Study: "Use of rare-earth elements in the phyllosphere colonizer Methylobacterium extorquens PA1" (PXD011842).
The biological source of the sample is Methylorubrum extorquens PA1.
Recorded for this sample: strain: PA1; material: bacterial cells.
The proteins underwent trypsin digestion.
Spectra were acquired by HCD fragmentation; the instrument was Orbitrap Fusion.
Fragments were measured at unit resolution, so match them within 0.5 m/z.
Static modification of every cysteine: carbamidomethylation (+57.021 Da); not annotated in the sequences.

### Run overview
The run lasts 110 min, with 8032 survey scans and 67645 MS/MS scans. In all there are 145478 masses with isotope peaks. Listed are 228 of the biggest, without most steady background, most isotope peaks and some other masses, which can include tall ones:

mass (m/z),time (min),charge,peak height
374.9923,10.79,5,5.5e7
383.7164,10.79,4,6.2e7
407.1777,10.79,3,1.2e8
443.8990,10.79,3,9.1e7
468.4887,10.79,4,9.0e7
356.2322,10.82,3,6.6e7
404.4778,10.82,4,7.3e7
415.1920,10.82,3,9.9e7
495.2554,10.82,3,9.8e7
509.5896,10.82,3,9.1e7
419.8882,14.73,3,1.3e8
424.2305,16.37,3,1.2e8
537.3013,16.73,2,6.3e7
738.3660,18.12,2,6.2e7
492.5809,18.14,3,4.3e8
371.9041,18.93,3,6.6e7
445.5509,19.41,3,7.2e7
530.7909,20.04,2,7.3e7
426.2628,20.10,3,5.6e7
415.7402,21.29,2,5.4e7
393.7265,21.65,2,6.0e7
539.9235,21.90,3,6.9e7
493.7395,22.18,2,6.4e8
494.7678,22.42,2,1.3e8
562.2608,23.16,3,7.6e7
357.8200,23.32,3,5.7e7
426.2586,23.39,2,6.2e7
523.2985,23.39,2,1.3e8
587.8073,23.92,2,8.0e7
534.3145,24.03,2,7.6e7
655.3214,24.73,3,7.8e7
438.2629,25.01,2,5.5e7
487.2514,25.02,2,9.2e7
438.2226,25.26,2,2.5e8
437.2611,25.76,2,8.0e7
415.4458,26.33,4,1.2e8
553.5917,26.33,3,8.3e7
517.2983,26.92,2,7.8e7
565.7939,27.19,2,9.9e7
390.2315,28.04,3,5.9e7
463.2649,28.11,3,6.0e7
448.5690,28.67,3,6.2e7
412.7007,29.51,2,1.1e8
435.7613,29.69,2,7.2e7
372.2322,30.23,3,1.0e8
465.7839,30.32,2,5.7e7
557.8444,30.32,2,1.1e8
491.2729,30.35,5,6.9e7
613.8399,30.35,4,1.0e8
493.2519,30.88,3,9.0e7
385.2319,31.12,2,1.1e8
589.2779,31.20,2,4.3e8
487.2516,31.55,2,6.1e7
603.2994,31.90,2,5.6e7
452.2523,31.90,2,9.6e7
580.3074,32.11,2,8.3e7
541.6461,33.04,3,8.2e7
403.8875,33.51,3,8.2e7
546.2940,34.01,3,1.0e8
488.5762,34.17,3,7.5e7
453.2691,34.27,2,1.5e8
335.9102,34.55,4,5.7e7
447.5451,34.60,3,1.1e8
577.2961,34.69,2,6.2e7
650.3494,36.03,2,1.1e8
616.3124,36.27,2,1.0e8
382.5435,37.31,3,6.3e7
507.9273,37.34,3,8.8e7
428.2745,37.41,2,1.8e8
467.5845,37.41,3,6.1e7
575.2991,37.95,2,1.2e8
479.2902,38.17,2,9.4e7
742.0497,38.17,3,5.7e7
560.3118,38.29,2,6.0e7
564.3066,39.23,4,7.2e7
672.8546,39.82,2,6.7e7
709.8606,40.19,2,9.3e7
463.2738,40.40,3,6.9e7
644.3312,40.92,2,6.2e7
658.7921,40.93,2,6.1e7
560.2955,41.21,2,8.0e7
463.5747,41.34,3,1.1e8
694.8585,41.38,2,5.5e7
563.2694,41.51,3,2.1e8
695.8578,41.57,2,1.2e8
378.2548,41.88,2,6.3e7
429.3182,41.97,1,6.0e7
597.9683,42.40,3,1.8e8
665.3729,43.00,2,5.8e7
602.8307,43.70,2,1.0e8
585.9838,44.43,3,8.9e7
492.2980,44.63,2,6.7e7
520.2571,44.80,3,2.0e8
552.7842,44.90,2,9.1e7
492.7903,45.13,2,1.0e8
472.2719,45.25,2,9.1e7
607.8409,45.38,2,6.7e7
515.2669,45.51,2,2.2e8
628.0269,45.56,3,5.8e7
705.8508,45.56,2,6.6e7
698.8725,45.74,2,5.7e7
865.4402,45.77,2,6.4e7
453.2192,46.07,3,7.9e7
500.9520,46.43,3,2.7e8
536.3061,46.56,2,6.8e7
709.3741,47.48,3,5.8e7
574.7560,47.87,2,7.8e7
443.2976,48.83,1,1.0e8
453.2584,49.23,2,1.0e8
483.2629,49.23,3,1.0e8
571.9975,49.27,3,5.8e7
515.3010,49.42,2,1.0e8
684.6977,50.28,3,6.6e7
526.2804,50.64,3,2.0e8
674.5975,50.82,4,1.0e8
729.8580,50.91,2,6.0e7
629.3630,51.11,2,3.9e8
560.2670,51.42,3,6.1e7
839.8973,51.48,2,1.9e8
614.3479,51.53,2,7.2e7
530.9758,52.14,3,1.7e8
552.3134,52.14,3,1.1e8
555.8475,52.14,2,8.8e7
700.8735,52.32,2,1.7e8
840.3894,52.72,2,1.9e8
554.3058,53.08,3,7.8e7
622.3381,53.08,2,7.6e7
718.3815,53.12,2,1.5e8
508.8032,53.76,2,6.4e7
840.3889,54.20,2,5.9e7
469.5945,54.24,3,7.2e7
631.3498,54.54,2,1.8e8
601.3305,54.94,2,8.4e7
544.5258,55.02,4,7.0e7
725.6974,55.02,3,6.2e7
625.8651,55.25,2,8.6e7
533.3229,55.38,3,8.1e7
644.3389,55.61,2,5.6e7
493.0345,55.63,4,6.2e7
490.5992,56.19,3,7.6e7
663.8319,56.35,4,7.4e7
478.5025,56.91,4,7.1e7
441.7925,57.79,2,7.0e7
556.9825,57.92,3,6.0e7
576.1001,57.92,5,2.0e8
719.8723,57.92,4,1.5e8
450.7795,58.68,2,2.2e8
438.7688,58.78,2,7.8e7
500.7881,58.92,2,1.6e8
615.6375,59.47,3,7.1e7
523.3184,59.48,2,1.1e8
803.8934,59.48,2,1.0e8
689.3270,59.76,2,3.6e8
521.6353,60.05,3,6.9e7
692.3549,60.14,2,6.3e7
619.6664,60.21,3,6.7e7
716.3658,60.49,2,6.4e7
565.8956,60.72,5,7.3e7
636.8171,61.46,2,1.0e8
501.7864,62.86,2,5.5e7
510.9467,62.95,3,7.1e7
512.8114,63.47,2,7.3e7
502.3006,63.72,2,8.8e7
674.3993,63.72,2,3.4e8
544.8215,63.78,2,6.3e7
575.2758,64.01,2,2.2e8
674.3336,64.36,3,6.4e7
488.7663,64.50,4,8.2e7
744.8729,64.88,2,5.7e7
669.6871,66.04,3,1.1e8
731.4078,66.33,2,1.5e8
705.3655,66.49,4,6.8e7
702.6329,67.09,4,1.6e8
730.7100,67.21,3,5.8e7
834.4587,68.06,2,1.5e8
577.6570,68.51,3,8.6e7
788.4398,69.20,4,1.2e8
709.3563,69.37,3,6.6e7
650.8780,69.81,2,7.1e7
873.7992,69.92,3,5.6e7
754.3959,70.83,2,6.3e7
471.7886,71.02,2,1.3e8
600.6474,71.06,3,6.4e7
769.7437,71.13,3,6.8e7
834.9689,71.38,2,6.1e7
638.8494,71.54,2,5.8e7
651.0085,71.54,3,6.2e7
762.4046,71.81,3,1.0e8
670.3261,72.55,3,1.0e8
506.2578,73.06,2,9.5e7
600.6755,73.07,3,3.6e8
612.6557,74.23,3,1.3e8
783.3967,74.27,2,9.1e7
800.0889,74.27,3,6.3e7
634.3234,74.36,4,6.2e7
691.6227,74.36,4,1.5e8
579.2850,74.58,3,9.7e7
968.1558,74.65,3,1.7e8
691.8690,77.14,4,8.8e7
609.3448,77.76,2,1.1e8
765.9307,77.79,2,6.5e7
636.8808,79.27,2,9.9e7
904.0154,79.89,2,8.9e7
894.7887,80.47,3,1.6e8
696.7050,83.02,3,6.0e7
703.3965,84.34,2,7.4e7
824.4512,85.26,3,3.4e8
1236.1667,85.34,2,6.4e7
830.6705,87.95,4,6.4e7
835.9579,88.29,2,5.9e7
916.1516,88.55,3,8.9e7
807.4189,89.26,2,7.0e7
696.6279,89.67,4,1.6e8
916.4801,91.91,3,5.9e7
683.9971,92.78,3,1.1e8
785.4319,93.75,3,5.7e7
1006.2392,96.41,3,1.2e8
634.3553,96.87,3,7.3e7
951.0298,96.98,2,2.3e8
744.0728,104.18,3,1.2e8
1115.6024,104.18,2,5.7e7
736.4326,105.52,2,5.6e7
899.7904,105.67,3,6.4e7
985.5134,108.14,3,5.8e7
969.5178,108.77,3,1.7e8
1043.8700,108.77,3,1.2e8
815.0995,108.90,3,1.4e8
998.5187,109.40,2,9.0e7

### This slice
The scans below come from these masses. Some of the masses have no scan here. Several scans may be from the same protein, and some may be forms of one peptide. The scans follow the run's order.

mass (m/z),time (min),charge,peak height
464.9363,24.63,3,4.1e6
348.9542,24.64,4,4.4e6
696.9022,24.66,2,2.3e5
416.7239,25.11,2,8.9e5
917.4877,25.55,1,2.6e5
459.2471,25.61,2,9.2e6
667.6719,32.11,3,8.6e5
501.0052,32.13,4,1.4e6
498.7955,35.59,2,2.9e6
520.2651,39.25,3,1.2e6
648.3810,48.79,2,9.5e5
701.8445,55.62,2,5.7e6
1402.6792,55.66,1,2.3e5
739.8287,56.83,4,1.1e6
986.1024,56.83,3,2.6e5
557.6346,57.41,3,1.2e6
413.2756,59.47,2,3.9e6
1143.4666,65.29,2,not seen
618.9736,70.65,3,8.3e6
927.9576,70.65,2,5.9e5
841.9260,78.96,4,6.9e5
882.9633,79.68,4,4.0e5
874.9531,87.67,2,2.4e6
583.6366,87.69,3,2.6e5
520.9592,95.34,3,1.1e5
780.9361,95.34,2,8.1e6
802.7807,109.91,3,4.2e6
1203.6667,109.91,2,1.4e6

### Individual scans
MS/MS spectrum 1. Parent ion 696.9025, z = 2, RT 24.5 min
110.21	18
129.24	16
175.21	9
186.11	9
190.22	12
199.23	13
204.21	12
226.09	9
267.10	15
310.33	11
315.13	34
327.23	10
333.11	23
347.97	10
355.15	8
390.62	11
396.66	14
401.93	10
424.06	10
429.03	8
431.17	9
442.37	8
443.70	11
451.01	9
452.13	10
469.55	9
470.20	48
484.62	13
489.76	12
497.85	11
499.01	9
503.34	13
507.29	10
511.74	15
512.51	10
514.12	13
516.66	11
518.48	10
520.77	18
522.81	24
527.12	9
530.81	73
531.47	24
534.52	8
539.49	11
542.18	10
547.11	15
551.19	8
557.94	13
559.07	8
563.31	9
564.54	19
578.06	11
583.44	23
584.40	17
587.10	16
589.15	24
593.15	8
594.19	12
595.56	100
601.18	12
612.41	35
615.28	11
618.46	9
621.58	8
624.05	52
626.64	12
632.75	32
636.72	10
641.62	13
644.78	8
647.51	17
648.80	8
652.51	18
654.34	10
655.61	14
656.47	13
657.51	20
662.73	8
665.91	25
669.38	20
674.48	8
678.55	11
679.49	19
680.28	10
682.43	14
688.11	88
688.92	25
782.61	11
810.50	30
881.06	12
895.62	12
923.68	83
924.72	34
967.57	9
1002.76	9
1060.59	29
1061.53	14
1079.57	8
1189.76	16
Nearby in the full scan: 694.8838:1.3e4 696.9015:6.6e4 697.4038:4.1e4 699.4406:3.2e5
Proposed peptide: LLRNDVVIHEGK, probability 0.99
What each peak is:
m/z 595.56: b10^2
m/z 688.11: precursor-H2O^2
m/z 923.68: b8
m/z 530.81: b9^2
m/z 624.05: b11^2
m/z 470.20: y4
m/z 612.41: b5
m/z 315.13: y3-H2O
m/z 924.72: b8 M+1
m/z 810.50: b7
m/z 1060.59: b9
m/z 333.11: y3
m/z 583.44: y5
m/z 110.21: imm H
m/z 1189.76: b10
m/z 1061.53: b9 M+1
m/z 682.43: y6
m/z 199.23: a2
m/z 204.21: y2
m/z 186.11: y2-H2O
m/z 355.15: a3

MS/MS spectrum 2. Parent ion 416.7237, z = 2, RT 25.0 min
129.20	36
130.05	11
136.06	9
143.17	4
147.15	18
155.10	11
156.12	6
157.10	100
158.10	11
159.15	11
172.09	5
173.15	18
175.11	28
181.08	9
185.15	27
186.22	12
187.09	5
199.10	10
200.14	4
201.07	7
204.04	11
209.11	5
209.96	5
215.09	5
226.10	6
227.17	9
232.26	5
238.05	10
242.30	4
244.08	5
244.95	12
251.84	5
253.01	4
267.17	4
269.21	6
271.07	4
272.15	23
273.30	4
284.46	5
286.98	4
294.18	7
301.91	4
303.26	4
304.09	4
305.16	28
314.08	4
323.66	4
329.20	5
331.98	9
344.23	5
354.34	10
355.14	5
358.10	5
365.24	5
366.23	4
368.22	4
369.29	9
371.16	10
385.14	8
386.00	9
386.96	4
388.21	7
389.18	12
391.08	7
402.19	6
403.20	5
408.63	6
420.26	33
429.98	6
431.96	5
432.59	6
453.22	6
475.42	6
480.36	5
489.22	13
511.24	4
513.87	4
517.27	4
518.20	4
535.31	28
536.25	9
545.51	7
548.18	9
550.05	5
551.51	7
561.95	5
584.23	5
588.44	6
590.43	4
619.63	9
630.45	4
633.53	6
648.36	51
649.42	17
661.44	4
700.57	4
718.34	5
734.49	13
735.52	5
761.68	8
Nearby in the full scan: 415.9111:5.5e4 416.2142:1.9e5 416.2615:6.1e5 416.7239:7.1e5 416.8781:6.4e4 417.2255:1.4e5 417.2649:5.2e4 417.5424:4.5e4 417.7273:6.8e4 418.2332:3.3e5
Proposed peptide: ALIDDTGK, probability 0.99
What each peak is:
m/z 157.10: a2
m/z 648.36: y6
m/z 129.20: y1-H2O
m/z 420.26: y4
m/z 305.16: y3
m/z 535.31: y5
m/z 185.15: b2
m/z 147.15: y1
m/z 649.42: y6 M+1
m/z 204.04: y2
m/z 536.25: y5 M+1
m/z 402.19: y4-H2O
m/z 517.27: y5-H2O

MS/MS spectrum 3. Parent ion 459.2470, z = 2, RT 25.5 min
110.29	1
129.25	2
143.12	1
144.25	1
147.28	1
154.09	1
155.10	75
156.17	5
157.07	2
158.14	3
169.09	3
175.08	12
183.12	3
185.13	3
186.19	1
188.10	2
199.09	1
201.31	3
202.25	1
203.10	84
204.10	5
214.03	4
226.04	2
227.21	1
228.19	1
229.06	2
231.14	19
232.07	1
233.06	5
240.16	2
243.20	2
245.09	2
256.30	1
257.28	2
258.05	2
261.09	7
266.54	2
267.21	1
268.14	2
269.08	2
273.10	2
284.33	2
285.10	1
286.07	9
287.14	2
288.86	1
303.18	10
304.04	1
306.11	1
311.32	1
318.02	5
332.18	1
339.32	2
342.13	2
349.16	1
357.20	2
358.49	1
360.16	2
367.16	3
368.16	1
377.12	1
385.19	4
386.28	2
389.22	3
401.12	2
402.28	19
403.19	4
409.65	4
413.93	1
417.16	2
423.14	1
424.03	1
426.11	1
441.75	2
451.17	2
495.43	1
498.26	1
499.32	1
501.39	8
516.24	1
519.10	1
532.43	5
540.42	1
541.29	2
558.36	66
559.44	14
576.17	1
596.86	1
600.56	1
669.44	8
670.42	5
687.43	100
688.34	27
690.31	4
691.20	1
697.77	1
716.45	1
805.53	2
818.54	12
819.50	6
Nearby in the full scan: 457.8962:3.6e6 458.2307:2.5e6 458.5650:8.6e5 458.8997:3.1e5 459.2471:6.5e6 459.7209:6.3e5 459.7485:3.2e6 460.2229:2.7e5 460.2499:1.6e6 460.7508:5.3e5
Proposed peptide: VMEGVVQR, probability 0.99
What each peak is:
m/z 687.43: y6
m/z 203.10: a2
m/z 558.36: y5
m/z 688.34: y6 M+1
m/z 402.28: y3
m/z 231.14: b2
m/z 559.44: y5 M+1
m/z 175.08: y1
m/z 818.54: y7
m/z 303.18: y2
m/z 669.44: y6-H2O
m/z 501.39: y4
m/z 819.50: y7 M+1
m/z 385.19: y3-NH3
m/z 403.19: y3 M+1
m/z 389.22: a4
m/z 158.14: y1-NH3
m/z 417.16: b4

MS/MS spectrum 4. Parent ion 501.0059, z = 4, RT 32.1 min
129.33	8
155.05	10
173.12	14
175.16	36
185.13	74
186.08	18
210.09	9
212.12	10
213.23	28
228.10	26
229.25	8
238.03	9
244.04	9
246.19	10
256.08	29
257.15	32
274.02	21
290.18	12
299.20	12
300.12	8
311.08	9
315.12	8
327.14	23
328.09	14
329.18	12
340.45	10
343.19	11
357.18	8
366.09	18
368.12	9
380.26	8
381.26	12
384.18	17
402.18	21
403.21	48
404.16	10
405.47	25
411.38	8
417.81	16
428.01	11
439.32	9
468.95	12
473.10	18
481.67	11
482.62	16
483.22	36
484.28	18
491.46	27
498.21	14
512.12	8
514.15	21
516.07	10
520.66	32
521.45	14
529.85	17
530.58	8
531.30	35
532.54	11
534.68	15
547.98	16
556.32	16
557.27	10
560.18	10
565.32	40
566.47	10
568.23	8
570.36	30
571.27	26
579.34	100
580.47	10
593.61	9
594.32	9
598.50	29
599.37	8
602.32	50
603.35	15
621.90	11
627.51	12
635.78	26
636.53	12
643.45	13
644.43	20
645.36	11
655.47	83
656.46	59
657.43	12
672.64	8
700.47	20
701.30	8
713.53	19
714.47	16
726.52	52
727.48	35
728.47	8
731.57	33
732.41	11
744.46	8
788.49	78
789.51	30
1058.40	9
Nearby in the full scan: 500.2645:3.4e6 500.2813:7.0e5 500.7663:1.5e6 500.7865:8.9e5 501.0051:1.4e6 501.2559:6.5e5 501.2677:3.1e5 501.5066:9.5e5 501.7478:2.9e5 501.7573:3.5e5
Proposed peptide: ANEKRDGEGTVIEAQLDR, probability 0.99
What each peak is:
m/z 579.34: b11^2
m/z 602.32: y5
m/z 403.21: y3
m/z 175.16: y1
m/z 531.30: y4
m/z 731.57: y6
m/z 520.66: y14^3 or b10-H2O^2
m/z 644.43: y12^2
m/z 700.47: b13^2
m/z 529.85: b10^2
m/z 603.35: y5 M+1
m/z 290.18: y2
m/z 732.41: y6 M+1
m/z 404.16: y3 M+1
m/z 1058.40: b10
m/z 315.12: b3

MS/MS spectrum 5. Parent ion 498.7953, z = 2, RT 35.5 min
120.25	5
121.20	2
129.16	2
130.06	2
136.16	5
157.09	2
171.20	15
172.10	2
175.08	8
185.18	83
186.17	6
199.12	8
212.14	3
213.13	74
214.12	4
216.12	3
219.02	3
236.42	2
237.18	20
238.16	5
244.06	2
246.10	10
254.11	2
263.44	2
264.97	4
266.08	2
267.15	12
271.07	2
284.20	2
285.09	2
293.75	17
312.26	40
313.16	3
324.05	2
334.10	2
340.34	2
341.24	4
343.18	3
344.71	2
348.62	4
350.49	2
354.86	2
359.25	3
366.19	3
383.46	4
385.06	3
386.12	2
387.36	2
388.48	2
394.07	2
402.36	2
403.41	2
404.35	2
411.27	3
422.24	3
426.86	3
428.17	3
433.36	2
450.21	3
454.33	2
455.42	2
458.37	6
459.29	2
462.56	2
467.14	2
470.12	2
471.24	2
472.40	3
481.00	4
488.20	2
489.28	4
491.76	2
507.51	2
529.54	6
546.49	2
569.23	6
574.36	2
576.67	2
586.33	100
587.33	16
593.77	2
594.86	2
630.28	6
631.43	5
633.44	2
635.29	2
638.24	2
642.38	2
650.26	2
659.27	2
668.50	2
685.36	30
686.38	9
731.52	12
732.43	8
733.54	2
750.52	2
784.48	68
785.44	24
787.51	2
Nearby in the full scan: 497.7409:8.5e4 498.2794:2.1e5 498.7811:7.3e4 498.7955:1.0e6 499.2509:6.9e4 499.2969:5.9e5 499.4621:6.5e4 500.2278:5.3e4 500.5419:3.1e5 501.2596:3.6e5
Proposed peptide: VIVVPNEAR, probability 0.99
What each peak is:
m/z 586.33: y5
m/z 185.18: a2
m/z 213.13: b2
m/z 784.48: y7
m/z 312.26: b3
m/z 685.36: y6
m/z 785.44: y7 M+1
m/z 293.75: y5^2
m/z 587.33: y5 M+1
m/z 246.10: y2
m/z 686.38: y6 M+1
m/z 175.08: y1
m/z 569.23: y5-NH3
m/z 489.28: y4
m/z 411.27: b4

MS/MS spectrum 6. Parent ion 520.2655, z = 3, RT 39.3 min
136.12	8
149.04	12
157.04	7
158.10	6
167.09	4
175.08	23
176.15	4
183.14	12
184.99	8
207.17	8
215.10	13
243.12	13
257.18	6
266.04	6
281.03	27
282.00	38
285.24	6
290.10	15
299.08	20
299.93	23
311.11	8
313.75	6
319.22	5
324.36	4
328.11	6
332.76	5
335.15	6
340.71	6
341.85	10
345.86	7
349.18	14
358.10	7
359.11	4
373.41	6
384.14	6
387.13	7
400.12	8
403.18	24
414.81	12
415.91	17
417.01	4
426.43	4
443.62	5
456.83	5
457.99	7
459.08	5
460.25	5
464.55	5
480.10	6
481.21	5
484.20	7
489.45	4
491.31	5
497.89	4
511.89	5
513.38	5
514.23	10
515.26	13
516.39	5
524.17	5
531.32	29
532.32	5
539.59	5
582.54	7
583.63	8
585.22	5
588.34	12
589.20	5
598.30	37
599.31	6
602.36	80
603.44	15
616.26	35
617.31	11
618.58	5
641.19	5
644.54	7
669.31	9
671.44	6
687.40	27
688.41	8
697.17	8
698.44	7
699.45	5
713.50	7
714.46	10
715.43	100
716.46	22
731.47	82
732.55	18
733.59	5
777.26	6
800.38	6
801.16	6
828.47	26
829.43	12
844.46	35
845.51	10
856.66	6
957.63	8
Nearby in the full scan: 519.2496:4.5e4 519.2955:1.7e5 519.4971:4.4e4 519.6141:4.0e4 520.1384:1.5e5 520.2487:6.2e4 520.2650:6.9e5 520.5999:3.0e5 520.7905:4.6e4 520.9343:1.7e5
Compared with scan 4, the neutral mass is about 442.22 Da lighter. Recurring here: that scan's y1, y2, y3, y4, y5 and y6. Shifted by that mass: scan 4's b10 to 616.26 (b6 here).
Proposed peptide: RDGEGTVIEAQLDR, probability 0.99
What each peak is:
m/z 715.43: b7
m/z 731.47: y6
m/z 602.36: y5
m/z 598.30: b6-H2O
m/z 616.26: b6
m/z 844.46: y7
m/z 531.32: y4
m/z 828.47: b8
m/z 403.18: y3
m/z 175.08: y1
m/z 716.46: b7 M+1
m/z 732.55: y6 M+1
m/z 290.10: y2
m/z 603.44: y5 M+1
m/z 349.18: b7-H2O^2
m/z 515.26: b5
m/z 829.43: b8 M+1
m/z 414.81: b8^2
m/z 588.34: a6
m/z 617.31: b6 M+1
m/z 714.46: y6-NH3
m/z 845.51: y7 M+1
m/z 311.11: b3-H2O
m/z 957.63: b9
m/z 532.32: y4 M+1
m/z 516.39: b5 M+1

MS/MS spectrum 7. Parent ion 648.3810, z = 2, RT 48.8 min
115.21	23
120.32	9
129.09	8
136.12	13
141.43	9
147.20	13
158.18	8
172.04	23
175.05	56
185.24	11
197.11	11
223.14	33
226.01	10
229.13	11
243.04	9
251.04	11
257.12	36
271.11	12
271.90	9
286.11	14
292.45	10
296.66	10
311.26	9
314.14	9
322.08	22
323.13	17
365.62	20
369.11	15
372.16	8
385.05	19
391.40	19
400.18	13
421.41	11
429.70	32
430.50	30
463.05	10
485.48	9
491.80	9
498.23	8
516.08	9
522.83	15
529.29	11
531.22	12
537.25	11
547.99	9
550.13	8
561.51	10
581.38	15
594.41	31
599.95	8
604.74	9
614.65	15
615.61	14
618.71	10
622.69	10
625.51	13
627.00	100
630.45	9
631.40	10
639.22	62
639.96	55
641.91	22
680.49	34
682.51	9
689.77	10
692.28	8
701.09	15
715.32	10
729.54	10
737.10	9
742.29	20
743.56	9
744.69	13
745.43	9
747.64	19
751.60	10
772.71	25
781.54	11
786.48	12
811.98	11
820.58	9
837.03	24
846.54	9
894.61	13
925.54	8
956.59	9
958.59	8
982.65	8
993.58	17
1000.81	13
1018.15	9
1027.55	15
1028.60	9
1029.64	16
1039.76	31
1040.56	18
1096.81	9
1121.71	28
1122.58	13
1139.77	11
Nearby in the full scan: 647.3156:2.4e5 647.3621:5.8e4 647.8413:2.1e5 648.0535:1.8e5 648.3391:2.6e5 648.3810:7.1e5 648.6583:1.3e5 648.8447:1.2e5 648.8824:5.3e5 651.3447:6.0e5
Proposed peptide: [+43.0058]-GRGPVATVLVQR, probability 0.65
What each peak is:
m/z 639.22: precursor-H2O^2
m/z 175.05: y1
m/z 257.12: b2
m/z 1039.76: y10
m/z 1121.71: b11
m/z 1040.56: y10 M+1
m/z 993.58: b10
m/z 581.38: b6
m/z 286.11: a3 or y2-NH3
m/z 894.61: b9
m/z 1122.58: b11 M+1
m/z 786.48: y7
m/z 781.54: b8
m/z 229.13: a2
m/z 715.32: y6
m/z 314.14: b3
m/z 682.51: b7
m/z 982.65: y9
m/z 158.18: y1-NH3

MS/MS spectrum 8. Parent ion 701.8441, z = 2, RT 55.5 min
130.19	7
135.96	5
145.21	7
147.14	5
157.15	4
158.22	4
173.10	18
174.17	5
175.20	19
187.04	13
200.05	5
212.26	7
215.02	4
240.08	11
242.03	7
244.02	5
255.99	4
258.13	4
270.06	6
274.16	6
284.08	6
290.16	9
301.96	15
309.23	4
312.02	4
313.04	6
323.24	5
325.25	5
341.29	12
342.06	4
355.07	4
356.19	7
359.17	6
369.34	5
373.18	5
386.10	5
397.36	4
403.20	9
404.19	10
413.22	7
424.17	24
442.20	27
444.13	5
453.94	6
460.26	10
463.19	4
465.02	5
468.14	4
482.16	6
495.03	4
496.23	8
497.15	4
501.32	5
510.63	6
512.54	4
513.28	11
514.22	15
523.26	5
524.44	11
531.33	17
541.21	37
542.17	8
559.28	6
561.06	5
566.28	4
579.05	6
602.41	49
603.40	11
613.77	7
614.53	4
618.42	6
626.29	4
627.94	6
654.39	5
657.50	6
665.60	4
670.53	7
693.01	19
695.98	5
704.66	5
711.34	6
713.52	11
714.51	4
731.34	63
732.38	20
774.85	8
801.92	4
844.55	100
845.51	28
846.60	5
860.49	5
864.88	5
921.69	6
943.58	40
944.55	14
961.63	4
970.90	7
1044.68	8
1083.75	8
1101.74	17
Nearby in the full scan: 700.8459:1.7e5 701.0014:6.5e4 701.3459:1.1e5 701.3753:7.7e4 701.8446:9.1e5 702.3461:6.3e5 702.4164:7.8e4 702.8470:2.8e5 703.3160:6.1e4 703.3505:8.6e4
Compared with scan 6, this peptide measures about 156.10 Da lighter. Recurring here: that scan's y1, y2, y3, y4, y5, y6 and y7. Shifted by that mass: that scan's b5 to 359.17 (b4 here), b6 to 460.26 (b5 here), b7 to 559.28 (b6 here).
Proposed peptide: DGEGTVIEAQLDR, probability 0.99
What each peak is:
m/z 844.55: y7
m/z 731.34: y6
m/z 602.41: y5
m/z 943.58: y8
m/z 541.21: b6-H2O
m/z 845.51: y7 M+1
m/z 442.20: b5-H2O
m/z 732.38: y6 M+1
m/z 175.20: y1
m/z 693.01: precursor-H2O^2
m/z 173.10: b2
m/z 1101.74: y10
m/z 531.33: y4
m/z 944.55: y8 M+1
m/z 341.29: b4-H2O
m/z 513.28: y4-H2O
m/z 603.40: y5 M+1
m/z 460.26: b5
m/z 290.16: y2
m/z 403.20: y3
m/z 1044.68: y9
m/z 542.17: b6-H2O M+1
m/z 145.21: a2
m/z 284.08: b3-H2O
m/z 359.17: b4
m/z 559.28: b6
m/z 274.16: a3
m/z 654.39: b7-H2O
m/z 157.15: y1-H2O

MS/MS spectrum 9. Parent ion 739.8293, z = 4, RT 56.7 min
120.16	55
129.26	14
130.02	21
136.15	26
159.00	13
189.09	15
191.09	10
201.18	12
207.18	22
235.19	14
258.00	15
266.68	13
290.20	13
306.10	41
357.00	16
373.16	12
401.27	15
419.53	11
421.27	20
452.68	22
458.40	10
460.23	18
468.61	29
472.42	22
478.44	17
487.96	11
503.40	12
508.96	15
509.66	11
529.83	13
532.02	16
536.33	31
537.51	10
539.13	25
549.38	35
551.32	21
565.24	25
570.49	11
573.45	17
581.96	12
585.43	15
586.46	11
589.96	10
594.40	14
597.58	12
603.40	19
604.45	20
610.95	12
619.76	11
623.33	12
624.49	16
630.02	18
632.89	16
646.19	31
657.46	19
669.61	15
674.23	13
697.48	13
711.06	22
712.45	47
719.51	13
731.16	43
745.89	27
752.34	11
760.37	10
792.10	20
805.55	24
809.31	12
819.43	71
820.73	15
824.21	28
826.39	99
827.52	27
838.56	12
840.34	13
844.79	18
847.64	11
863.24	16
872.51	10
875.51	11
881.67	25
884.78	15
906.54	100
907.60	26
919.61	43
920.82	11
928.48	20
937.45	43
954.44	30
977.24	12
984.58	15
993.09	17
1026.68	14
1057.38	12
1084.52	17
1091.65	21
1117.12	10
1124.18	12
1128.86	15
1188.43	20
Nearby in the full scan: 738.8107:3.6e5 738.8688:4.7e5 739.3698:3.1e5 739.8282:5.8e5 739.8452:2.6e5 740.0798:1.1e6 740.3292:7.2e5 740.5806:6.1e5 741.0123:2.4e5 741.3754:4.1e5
Proposed peptide: LKDDAKEVTAGYECGMSFQNYQDMR, probability 0.99
What each peak is:
m/z 826.39: y6
m/z 819.43: b15^2
m/z 120.16: imm F
m/z 712.45: y5
m/z 937.45: y7-NH3
m/z 919.61: b17-H2O^2
m/z 306.10: y2
m/z 549.38: y4
m/z 536.33: b10^2
m/z 646.19: b12^2
m/z 954.44: y7
m/z 827.52: y6 M+1
m/z 136.15: imm Y
m/z 711.06: b13^2
m/z 472.42: b4
m/z 1188.43: y9
m/z 928.48: b17^2 or b24^3
m/z 421.27: y3

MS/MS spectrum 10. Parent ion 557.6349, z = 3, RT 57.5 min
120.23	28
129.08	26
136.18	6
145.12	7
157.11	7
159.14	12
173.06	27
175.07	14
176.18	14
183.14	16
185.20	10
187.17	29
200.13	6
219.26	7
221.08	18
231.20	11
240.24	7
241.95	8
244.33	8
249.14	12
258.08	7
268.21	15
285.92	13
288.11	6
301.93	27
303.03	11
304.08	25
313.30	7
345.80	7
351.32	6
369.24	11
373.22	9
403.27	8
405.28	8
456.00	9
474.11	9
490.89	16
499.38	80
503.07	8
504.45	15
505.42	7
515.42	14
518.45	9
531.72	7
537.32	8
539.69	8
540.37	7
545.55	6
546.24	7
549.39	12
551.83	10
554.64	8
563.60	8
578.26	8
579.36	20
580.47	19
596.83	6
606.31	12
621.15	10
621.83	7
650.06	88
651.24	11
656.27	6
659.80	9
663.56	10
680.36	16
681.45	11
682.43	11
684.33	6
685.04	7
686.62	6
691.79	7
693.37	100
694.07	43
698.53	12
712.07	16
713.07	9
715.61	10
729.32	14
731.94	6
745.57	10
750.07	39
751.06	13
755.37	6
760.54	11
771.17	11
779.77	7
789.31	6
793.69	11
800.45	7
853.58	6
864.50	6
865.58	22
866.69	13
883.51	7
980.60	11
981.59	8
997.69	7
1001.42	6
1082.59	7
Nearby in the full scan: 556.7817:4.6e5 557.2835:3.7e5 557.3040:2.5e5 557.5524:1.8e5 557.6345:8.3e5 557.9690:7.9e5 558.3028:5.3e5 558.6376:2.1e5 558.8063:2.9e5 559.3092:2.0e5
Proposed peptide: ATLSGMLPPTLREER, probability 0.99
What each peak is:
m/z 693.37: y12^2
m/z 650.06: y11^2
m/z 499.38: y8^2
m/z 750.07: y13^2
m/z 173.06: b2
m/z 304.08: y2
m/z 268.21: b3-H2O
m/z 175.07: y1
m/z 621.15: y10^2
m/z 551.83: precursor-H2O^3
m/z 373.22: b4
m/z 157.11: y1-H2O
m/z 258.08: a3
m/z 997.69: y8
m/z 800.45: y14^2
m/z 1082.59: b11
m/z 145.12: a2
m/z 656.27: b7-H2O

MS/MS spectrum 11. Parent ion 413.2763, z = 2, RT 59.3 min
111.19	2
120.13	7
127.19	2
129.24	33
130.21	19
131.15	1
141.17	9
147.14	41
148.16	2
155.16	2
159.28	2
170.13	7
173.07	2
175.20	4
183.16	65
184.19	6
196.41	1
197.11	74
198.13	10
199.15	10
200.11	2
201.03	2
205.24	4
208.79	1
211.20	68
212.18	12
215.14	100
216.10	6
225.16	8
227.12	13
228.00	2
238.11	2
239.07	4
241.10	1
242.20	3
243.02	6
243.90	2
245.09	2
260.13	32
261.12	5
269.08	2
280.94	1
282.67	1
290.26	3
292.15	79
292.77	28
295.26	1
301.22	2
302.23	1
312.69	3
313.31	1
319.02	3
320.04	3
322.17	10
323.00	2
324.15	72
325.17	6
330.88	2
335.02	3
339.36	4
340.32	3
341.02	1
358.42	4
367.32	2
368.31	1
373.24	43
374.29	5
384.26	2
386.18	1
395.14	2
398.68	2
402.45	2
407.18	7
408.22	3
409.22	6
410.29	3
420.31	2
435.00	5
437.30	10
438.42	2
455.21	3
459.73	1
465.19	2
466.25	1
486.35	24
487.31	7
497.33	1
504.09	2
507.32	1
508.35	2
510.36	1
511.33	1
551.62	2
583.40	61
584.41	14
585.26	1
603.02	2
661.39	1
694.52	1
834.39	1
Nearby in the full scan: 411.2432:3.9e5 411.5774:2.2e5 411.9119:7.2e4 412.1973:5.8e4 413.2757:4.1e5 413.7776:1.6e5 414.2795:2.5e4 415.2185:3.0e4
Proposed peptide: ELPIIIK, probability 0.95
What each peak is:
m/z 215.14: a2
m/z 292.15: y5^2
m/z 583.40: y5
m/z 373.24: y3
m/z 147.14: y1
m/z 260.13: y2
m/z 486.35: y4
m/z 584.41: y5 M+1
m/z 322.17: b3-H2O
m/z 225.16: b2-H2O
m/z 487.31: y4 M+1
m/z 374.29: y3 M+1
m/z 242.20: y2-H2O

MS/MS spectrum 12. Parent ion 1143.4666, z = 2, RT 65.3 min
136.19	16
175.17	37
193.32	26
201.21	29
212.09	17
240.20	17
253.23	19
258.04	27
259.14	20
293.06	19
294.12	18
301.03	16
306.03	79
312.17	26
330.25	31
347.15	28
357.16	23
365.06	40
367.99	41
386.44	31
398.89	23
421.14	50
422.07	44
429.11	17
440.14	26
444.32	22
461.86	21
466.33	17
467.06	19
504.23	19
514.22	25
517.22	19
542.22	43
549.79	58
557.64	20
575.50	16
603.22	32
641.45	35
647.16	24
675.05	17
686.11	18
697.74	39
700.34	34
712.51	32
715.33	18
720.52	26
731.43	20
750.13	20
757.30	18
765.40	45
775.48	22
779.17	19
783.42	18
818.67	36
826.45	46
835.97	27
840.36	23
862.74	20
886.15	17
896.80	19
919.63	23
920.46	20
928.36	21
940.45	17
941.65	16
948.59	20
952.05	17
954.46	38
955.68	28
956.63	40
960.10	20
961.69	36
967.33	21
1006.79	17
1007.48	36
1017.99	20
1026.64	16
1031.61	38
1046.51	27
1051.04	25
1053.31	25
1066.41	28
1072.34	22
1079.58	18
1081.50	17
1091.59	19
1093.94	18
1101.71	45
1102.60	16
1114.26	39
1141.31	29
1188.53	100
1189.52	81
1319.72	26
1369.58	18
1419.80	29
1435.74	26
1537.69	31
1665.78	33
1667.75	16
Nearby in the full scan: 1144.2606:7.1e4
Against scan 9, the neutral mass is about 670.37 Da lighter. Shared peaks include that scan's y2, y3, y5, y6, y7 and y9.
Proposed peptide: EVTAGYECGMSFQNYQDMR, probability 0.99
What each peak is:
m/z 1188.53: y9
m/z 1189.52: y9 M+1
m/z 306.03: y2
m/z 421.14: y3
m/z 826.45: y6
m/z 1101.71: y8
m/z 954.46: y7
m/z 175.17: y1
m/z 1665.78: y13
m/z 603.22: b6-H2O
m/z 712.51: y5
m/z 330.25: b3
m/z 201.21: a2
m/z 440.14: b5-H2O
m/z 312.17: b3-H2O
m/z 1319.72: y10
m/z 967.33: b9
m/z 750.13: b7
m/z 1102.60: y8 M+1
m/z 136.19: imm Y

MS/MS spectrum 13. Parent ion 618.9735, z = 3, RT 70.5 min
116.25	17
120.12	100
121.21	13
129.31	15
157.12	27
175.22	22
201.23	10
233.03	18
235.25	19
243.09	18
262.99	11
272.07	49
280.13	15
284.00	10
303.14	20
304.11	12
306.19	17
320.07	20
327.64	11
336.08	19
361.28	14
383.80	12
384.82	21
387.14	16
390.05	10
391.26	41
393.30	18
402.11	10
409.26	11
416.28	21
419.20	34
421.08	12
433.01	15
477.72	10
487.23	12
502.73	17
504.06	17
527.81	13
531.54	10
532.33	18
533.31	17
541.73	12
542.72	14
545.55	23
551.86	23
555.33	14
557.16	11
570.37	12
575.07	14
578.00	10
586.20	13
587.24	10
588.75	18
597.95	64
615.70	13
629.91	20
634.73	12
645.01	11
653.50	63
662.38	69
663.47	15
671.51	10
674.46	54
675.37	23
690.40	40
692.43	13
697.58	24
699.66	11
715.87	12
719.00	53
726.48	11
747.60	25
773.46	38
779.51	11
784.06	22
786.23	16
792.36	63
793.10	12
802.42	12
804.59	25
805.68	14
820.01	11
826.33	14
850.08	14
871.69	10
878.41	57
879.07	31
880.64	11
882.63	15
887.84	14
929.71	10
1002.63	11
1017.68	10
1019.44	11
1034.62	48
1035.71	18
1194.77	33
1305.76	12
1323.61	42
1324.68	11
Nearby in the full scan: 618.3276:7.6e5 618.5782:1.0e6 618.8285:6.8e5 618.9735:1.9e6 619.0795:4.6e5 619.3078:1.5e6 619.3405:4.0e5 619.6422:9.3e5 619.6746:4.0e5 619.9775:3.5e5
Proposed peptide: VGDFIECFNVEEIKR, probability 0.99
What each peak is:
m/z 120.12: imm F
m/z 662.38: y10^2
m/z 597.95: y9^2
m/z 792.36: y12^2
m/z 653.50: y10-H2O^2
m/z 878.41: y14^2
m/z 674.46: y5
m/z 719.00: y11^2
m/z 272.07: b3
m/z 1034.62: y8
m/z 1323.61: y10
m/z 391.26: a4
m/z 773.46: y6
m/z 419.20: b4
m/z 1194.77: y9
m/z 157.12: b2
m/z 675.37: y5 M+1
m/z 175.22: y1
m/z 416.28: y3
m/z 303.14: y2
m/z 532.33: b5
m/z 1035.71: y8 M+1
m/z 850.08: y13^2
m/z 541.73: b9^2
m/z 1324.68: y10 M+1

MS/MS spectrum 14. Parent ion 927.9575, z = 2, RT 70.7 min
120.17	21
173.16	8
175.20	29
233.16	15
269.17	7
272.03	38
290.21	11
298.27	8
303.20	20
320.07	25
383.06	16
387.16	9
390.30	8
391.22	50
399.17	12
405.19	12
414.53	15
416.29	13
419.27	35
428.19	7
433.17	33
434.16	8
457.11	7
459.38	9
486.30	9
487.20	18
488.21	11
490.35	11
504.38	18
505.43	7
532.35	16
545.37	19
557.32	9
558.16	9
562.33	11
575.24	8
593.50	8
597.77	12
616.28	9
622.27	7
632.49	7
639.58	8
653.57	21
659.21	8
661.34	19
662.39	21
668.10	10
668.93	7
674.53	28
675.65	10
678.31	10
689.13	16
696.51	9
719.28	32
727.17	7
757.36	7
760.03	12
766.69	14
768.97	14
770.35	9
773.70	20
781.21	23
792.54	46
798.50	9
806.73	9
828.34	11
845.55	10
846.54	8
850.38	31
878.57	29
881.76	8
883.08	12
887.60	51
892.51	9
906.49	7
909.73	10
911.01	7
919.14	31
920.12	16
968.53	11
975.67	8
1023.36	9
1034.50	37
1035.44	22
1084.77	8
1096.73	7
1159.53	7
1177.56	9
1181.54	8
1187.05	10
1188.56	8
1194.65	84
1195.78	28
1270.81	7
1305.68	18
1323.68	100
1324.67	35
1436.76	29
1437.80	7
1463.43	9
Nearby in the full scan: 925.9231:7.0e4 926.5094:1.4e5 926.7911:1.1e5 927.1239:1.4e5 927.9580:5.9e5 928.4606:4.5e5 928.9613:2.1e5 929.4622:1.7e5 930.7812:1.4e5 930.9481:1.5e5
Same neutral mass as scan 13, in a different charge state and at about the same time. The peaks in common include that scan's y8, y9, y10, y10^2, y11^2, y12^2, y13^2 and y14^2.
Proposed peptide: VGDFIECFNVEEIKR, probability 0.99
What each peak is:
m/z 1323.68: y10
m/z 1194.65: y9
m/z 887.60: y7
m/z 391.22: a4
m/z 792.54: y12^2
m/z 272.03: b3
m/z 1034.50: y8
m/z 419.27: b4
m/z 1324.67: y10 M+1
m/z 719.28: y11^2
m/z 919.14: precursor-H2O^2
m/z 850.38: y13^2
m/z 878.57: y14^2
m/z 1436.76: y11
m/z 175.20: y1
m/z 1195.78: y9 M+1
m/z 674.53: y5
m/z 1035.44: y8 M+1
m/z 120.17: imm F
m/z 662.39: y10^2
m/z 303.20: y2
m/z 661.34: b6
m/z 545.37: y4
m/z 504.38: a5
m/z 1305.68: y10-H2O
m/z 532.35: b5
m/z 416.29: y3
m/z 968.53: b8
m/z 675.65: y5 M+1
m/z 1181.54: b10
m/z 1437.80: y11 M+1

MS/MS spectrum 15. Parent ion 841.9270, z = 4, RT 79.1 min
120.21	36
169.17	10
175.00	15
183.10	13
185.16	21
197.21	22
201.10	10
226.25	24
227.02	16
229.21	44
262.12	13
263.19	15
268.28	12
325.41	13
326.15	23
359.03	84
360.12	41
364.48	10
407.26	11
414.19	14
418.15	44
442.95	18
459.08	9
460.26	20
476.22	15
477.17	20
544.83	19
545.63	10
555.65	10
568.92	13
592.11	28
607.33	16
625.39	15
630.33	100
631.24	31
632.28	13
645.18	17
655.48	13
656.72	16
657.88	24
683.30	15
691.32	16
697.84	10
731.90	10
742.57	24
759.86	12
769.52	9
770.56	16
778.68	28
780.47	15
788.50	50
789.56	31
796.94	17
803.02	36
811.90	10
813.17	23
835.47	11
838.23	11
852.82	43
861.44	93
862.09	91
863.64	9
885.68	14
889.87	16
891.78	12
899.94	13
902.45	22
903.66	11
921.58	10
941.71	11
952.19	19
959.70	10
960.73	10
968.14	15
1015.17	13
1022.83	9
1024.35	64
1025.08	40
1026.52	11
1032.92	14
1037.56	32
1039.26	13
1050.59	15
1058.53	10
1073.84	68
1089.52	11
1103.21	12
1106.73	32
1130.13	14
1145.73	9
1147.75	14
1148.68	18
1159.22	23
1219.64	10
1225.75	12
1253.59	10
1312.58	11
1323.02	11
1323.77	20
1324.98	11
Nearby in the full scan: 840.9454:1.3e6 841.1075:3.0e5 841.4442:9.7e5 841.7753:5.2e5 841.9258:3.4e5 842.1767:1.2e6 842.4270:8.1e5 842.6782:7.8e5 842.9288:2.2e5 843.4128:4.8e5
Proposed peptide: ALIDDTGKHVPYAGPSVPVEVLGFNGTPDAGDR, probability 0.99
What each peak is:
m/z 630.33: y6
m/z 861.44: b17^2
m/z 1073.84: b21^2
m/z 1024.35: b20^2
m/z 788.50: y8
m/z 418.15: y4
m/z 120.21: imm F
m/z 803.02: b16-H2O^2
m/z 1106.73: y11
m/z 789.56: y8 M+1
m/z 631.24: y6 M+1
m/z 902.45: y9
m/z 185.16: b2
m/z 175.00: y1
m/z 1050.59: b10
m/z 1130.13: b22^2
m/z 1147.75: b11
m/z 1089.52: y11-NH3
m/z 959.70: b19^2
m/z 1219.64: y12
m/z 811.90: b16^2

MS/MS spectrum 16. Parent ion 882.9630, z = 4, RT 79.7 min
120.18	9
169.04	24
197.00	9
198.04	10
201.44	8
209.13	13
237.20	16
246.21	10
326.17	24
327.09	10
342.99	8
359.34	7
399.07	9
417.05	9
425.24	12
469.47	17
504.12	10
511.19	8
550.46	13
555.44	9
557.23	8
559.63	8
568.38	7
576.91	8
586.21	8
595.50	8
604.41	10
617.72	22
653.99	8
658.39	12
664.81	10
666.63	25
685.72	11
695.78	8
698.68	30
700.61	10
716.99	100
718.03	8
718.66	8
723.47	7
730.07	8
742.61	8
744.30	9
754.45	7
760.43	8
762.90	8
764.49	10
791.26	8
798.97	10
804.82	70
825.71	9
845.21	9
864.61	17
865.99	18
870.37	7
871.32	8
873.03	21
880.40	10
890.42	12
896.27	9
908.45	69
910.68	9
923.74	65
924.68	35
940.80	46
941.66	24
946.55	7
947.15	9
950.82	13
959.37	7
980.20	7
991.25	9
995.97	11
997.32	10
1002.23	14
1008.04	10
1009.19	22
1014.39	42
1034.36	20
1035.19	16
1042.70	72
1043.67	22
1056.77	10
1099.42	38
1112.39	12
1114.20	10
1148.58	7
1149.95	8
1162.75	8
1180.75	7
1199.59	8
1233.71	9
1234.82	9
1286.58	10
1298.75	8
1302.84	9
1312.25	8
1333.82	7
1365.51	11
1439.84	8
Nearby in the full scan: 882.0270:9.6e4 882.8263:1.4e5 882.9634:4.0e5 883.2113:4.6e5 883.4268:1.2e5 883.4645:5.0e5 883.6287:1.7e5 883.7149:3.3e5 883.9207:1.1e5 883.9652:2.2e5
Proposed peptide: HVPYAGPSVPVEVLGFNGTPDAGDRVIVVPNEAR, probability 0.99
What each peak is:
m/z 1042.70: y20^2
m/z 804.82: y15^2
m/z 908.45: b9
m/z 940.80: y18^2
m/z 1014.39: y19^2 or b30^3
m/z 1099.42: y21^2
m/z 698.68: y13^2
m/z 237.20: b2
m/z 209.13: a2
m/z 890.42: b9-H2O
m/z 880.40: y8-NH3 or a9
m/z 246.21: y2
m/z 120.18: imm F
m/z 1233.71: b12
m/z 825.71: b16^2
m/z 576.91: y10^2
m/z 586.21: y5
m/z 1148.58: y22^2
m/z 723.47: b14^2

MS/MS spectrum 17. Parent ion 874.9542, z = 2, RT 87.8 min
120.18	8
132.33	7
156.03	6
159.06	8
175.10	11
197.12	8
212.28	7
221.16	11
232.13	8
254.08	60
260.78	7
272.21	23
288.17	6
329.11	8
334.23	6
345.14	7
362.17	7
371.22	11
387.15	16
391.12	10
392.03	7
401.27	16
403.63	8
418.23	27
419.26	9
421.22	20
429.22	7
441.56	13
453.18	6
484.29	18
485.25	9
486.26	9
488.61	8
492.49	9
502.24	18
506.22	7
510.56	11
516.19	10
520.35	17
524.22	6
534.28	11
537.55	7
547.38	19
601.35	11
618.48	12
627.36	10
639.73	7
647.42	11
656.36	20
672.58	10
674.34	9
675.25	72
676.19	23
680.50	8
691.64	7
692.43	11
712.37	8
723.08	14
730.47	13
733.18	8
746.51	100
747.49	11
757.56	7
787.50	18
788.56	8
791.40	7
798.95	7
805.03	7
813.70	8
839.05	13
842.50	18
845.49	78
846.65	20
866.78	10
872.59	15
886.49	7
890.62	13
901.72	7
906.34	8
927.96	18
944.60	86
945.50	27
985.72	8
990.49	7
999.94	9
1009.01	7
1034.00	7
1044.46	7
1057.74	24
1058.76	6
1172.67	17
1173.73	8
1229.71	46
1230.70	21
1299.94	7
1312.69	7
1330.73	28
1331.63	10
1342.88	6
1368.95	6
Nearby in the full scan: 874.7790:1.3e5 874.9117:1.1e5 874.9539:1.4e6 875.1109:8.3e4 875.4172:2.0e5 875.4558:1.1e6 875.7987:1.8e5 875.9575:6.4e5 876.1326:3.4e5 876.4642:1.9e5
Proposed peptide: GTLFTGDIVVAGAEWGR, probability 0.99
What each peak is:
m/z 746.51: y7
m/z 944.60: y9
m/z 845.49: y8
m/z 675.25: y6
m/z 254.08: b3-H2O
m/z 1229.71: y12
m/z 1330.73: y13
m/z 418.23: y3
m/z 945.50: y9 M+1
m/z 1057.74: y10
m/z 676.19: y6 M+1
m/z 272.21: b3
m/z 1230.70: y12 M+1
m/z 547.38: y4
m/z 502.24: b5-H2O
m/z 787.50: b8-H2O
m/z 520.35: b5
m/z 1172.67: y11
m/z 401.27: b4-H2O or y3-NH3
m/z 618.48: y5
m/z 175.10: y1
m/z 747.49: y7 M+1
m/z 601.35: y5-NH3
m/z 692.43: b7
m/z 1331.63: y13 M+1
m/z 674.34: b7-H2O
m/z 419.26: b4
m/z 232.13: y2
m/z 1173.73: y11 M+1
m/z 788.56: b8-H2O M+1
m/z 120.18: imm F
m/z 1312.69: y13-H2O
m/z 886.49: b9-H2O
m/z 1058.76: y10 M+1

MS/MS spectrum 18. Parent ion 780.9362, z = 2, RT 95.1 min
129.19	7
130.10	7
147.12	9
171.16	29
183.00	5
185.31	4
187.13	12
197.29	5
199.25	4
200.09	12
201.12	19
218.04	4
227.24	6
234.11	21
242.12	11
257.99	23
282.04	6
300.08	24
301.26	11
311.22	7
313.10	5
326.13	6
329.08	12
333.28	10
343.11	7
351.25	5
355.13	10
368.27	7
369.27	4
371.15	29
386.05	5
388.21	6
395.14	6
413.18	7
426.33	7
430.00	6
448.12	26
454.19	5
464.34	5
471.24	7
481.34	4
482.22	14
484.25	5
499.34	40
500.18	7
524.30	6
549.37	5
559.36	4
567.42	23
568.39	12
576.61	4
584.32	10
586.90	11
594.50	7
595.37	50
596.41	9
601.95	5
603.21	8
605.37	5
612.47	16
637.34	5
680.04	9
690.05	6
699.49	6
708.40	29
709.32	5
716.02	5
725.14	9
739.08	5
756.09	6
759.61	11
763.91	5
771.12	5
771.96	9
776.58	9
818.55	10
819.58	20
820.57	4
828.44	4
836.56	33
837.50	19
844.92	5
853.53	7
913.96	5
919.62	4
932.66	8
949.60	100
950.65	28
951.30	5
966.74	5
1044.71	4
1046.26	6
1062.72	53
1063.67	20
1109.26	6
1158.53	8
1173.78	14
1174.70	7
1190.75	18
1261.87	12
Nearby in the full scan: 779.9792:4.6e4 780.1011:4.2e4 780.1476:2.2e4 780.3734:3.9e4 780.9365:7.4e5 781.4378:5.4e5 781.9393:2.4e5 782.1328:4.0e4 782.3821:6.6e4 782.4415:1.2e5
Proposed peptide: LGEAQILQIFDVSK, probability 0.99
What each peak is:
m/z 949.60: y8
m/z 1062.72: y9
m/z 595.37: y5
m/z 499.34: b5
m/z 836.56: y7
m/z 708.40: y6
m/z 371.15: b4
m/z 171.16: b2
m/z 950.65: y8 M+1
m/z 448.12: y4
m/z 300.08: b3
m/z 234.11: y2
m/z 1063.67: y9 M+1
m/z 837.50: y7 M+1
m/z 1190.75: y10
m/z 612.47: b6
m/z 1173.78: y10-NH3
m/z 482.22: b5-NH3
m/z 1261.87: y11
m/z 333.28: y3
m/z 584.32: a6
m/z 818.55: y7-H2O
m/z 596.41: y5 M+1
m/z 147.12: y1
m/z 771.96: precursor-H2O^2
m/z 932.66: y8-NH3
m/z 594.50: b6-H2O
m/z 130.10: y1-NH3
m/z 853.53: b8
m/z 129.19: y1-H2O
m/z 500.18: b5 M+1
m/z 471.24: a5
m/z 1174.70: y10-NH3 M+1
m/z 709.32: y6 M+1
m/z 966.74: b9
m/z 481.34: b5-H2O
m/z 1044.71: y9-H2O

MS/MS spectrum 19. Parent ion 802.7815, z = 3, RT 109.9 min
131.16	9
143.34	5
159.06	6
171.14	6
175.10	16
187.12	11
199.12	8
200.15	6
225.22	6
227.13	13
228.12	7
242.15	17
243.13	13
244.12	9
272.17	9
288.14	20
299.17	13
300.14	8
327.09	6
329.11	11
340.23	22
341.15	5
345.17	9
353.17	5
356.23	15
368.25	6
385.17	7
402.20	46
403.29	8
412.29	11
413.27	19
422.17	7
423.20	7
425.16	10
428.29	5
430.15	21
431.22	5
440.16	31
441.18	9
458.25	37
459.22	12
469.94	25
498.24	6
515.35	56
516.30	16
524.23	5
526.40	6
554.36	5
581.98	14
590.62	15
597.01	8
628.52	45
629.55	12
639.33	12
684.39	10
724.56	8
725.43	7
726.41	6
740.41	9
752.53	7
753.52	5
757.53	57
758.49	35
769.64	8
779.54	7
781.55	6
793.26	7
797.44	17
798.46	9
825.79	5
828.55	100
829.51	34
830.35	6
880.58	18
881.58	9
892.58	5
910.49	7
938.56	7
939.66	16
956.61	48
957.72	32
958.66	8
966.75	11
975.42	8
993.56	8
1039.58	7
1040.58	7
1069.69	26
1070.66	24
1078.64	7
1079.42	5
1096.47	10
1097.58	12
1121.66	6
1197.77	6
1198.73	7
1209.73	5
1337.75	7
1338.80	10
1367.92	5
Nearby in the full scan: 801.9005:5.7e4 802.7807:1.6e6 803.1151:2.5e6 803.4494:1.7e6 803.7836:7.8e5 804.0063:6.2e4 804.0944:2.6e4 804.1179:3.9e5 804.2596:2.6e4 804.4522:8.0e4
Proposed peptide: TGEGLPELLEGLQLQAEILNLR, probability 0.99
What each peak is:
m/z 828.55: y7
m/z 757.53: y6
m/z 515.35: y4
m/z 956.61: y8
m/z 402.20: y3
m/z 628.52: y5
m/z 458.25: b5
m/z 758.49: y6 M+1
m/z 829.51: y7 M+1
m/z 957.72: y8 M+1
m/z 440.16: b5-H2O
m/z 1069.69: y9
m/z 288.14: b3 or y2
m/z 797.44: b8
m/z 175.10: y1
m/z 516.30: y4 M+1
m/z 459.22: b5 M+1
m/z 629.55: y5 M+1
m/z 684.39: b7 or y12^2
m/z 1096.47: b11
m/z 798.46: b8 M+1
m/z 345.17: b4
m/z 441.18: b5-H2O M+1
m/z 131.16: a2
m/z 975.42: y17^2
m/z 403.29: y3 M+1
m/z 938.56: y8-H2O
m/z 1039.58: b10
m/z 910.49: b9
m/z 1078.64: b11-H2O
m/z 1337.75: b13
m/z 159.06: b2
m/z 327.09: b4-H2O
m/z 1197.77: y10
m/z 892.58: b9-H2O
m/z 1209.73: b12
m/z 1367.92: y12

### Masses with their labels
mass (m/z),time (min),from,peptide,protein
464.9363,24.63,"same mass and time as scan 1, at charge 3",LLRNDVVIHEGK,infB
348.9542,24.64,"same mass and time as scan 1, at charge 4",LLRNDVVIHEGK,infB
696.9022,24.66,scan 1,LLRNDVVIHEGK,infB
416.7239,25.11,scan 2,ALIDDTGK,infB
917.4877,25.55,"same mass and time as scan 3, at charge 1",VMEGVVQR,infB
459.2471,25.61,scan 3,VMEGVVQR,infB
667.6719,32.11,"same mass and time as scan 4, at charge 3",ANEKRDGEGTVIEAQLDR,infB
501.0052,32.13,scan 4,ANEKRDGEGTVIEAQLDR,infB
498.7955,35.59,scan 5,VIVVPNEAR,infB
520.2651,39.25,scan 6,RDGEGTVIEAQLDR,infB
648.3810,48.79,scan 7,[+43.0058]-GRGPVATVLVQR (uncertain),"infB, if the peptide is right"
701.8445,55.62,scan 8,DGEGTVIEAQLDR,infB
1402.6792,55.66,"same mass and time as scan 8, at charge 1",DGEGTVIEAQLDR,infB
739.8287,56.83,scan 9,LKDDAKEVTAGYECGMSFQNYQDMR,infB
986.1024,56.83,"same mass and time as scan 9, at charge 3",LKDDAKEVTAGYECGMSFQNYQDMR,infB
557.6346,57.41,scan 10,ATLSGMLPPTLREER,infB
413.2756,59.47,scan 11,ELPIIIK,infB
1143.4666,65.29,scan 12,EVTAGYECGMSFQNYQDMR,infB
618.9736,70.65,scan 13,VGDFIECFNVEEIKR,infB
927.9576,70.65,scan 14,VGDFIECFNVEEIKR,infB
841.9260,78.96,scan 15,ALIDDTGKHVPYAGPSVPVEVLGFNGTPDAGDR,infB
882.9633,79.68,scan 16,HVPYAGPSVPVEVLGFNGTPDAGDRVIVVPNEAR,infB
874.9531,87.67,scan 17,GTLFTGDIVVAGAEWGR,infB
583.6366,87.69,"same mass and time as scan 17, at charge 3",GTLFTGDIVVAGAEWGR,infB
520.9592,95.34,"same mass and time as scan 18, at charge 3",LGEAQILQIFDVSK,infB
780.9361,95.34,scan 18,LGEAQILQIFDVSK,infB
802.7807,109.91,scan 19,TGEGLPELLEGLQLQAEILNLR,infB
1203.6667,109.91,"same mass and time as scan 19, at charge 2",TGEGLPELLEGLQLQAEILNLR,infB

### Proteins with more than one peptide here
- Scans 1, 2, 3, 4, 5, 6, 8, 9, 10, 11, 12, 13, 14, 15, 16, 17, 18 and 19: 17 peptides of Translation initiation factor IF-2 (infB, A0A2N9AQR3, Methylorubrum extorquens). These scans cover residues 634-673, 686-702, 705-746, 788-794, 880-908, 917-924, 930-941 and 948-987 of its 989 residues. Scan 7 may belong here too.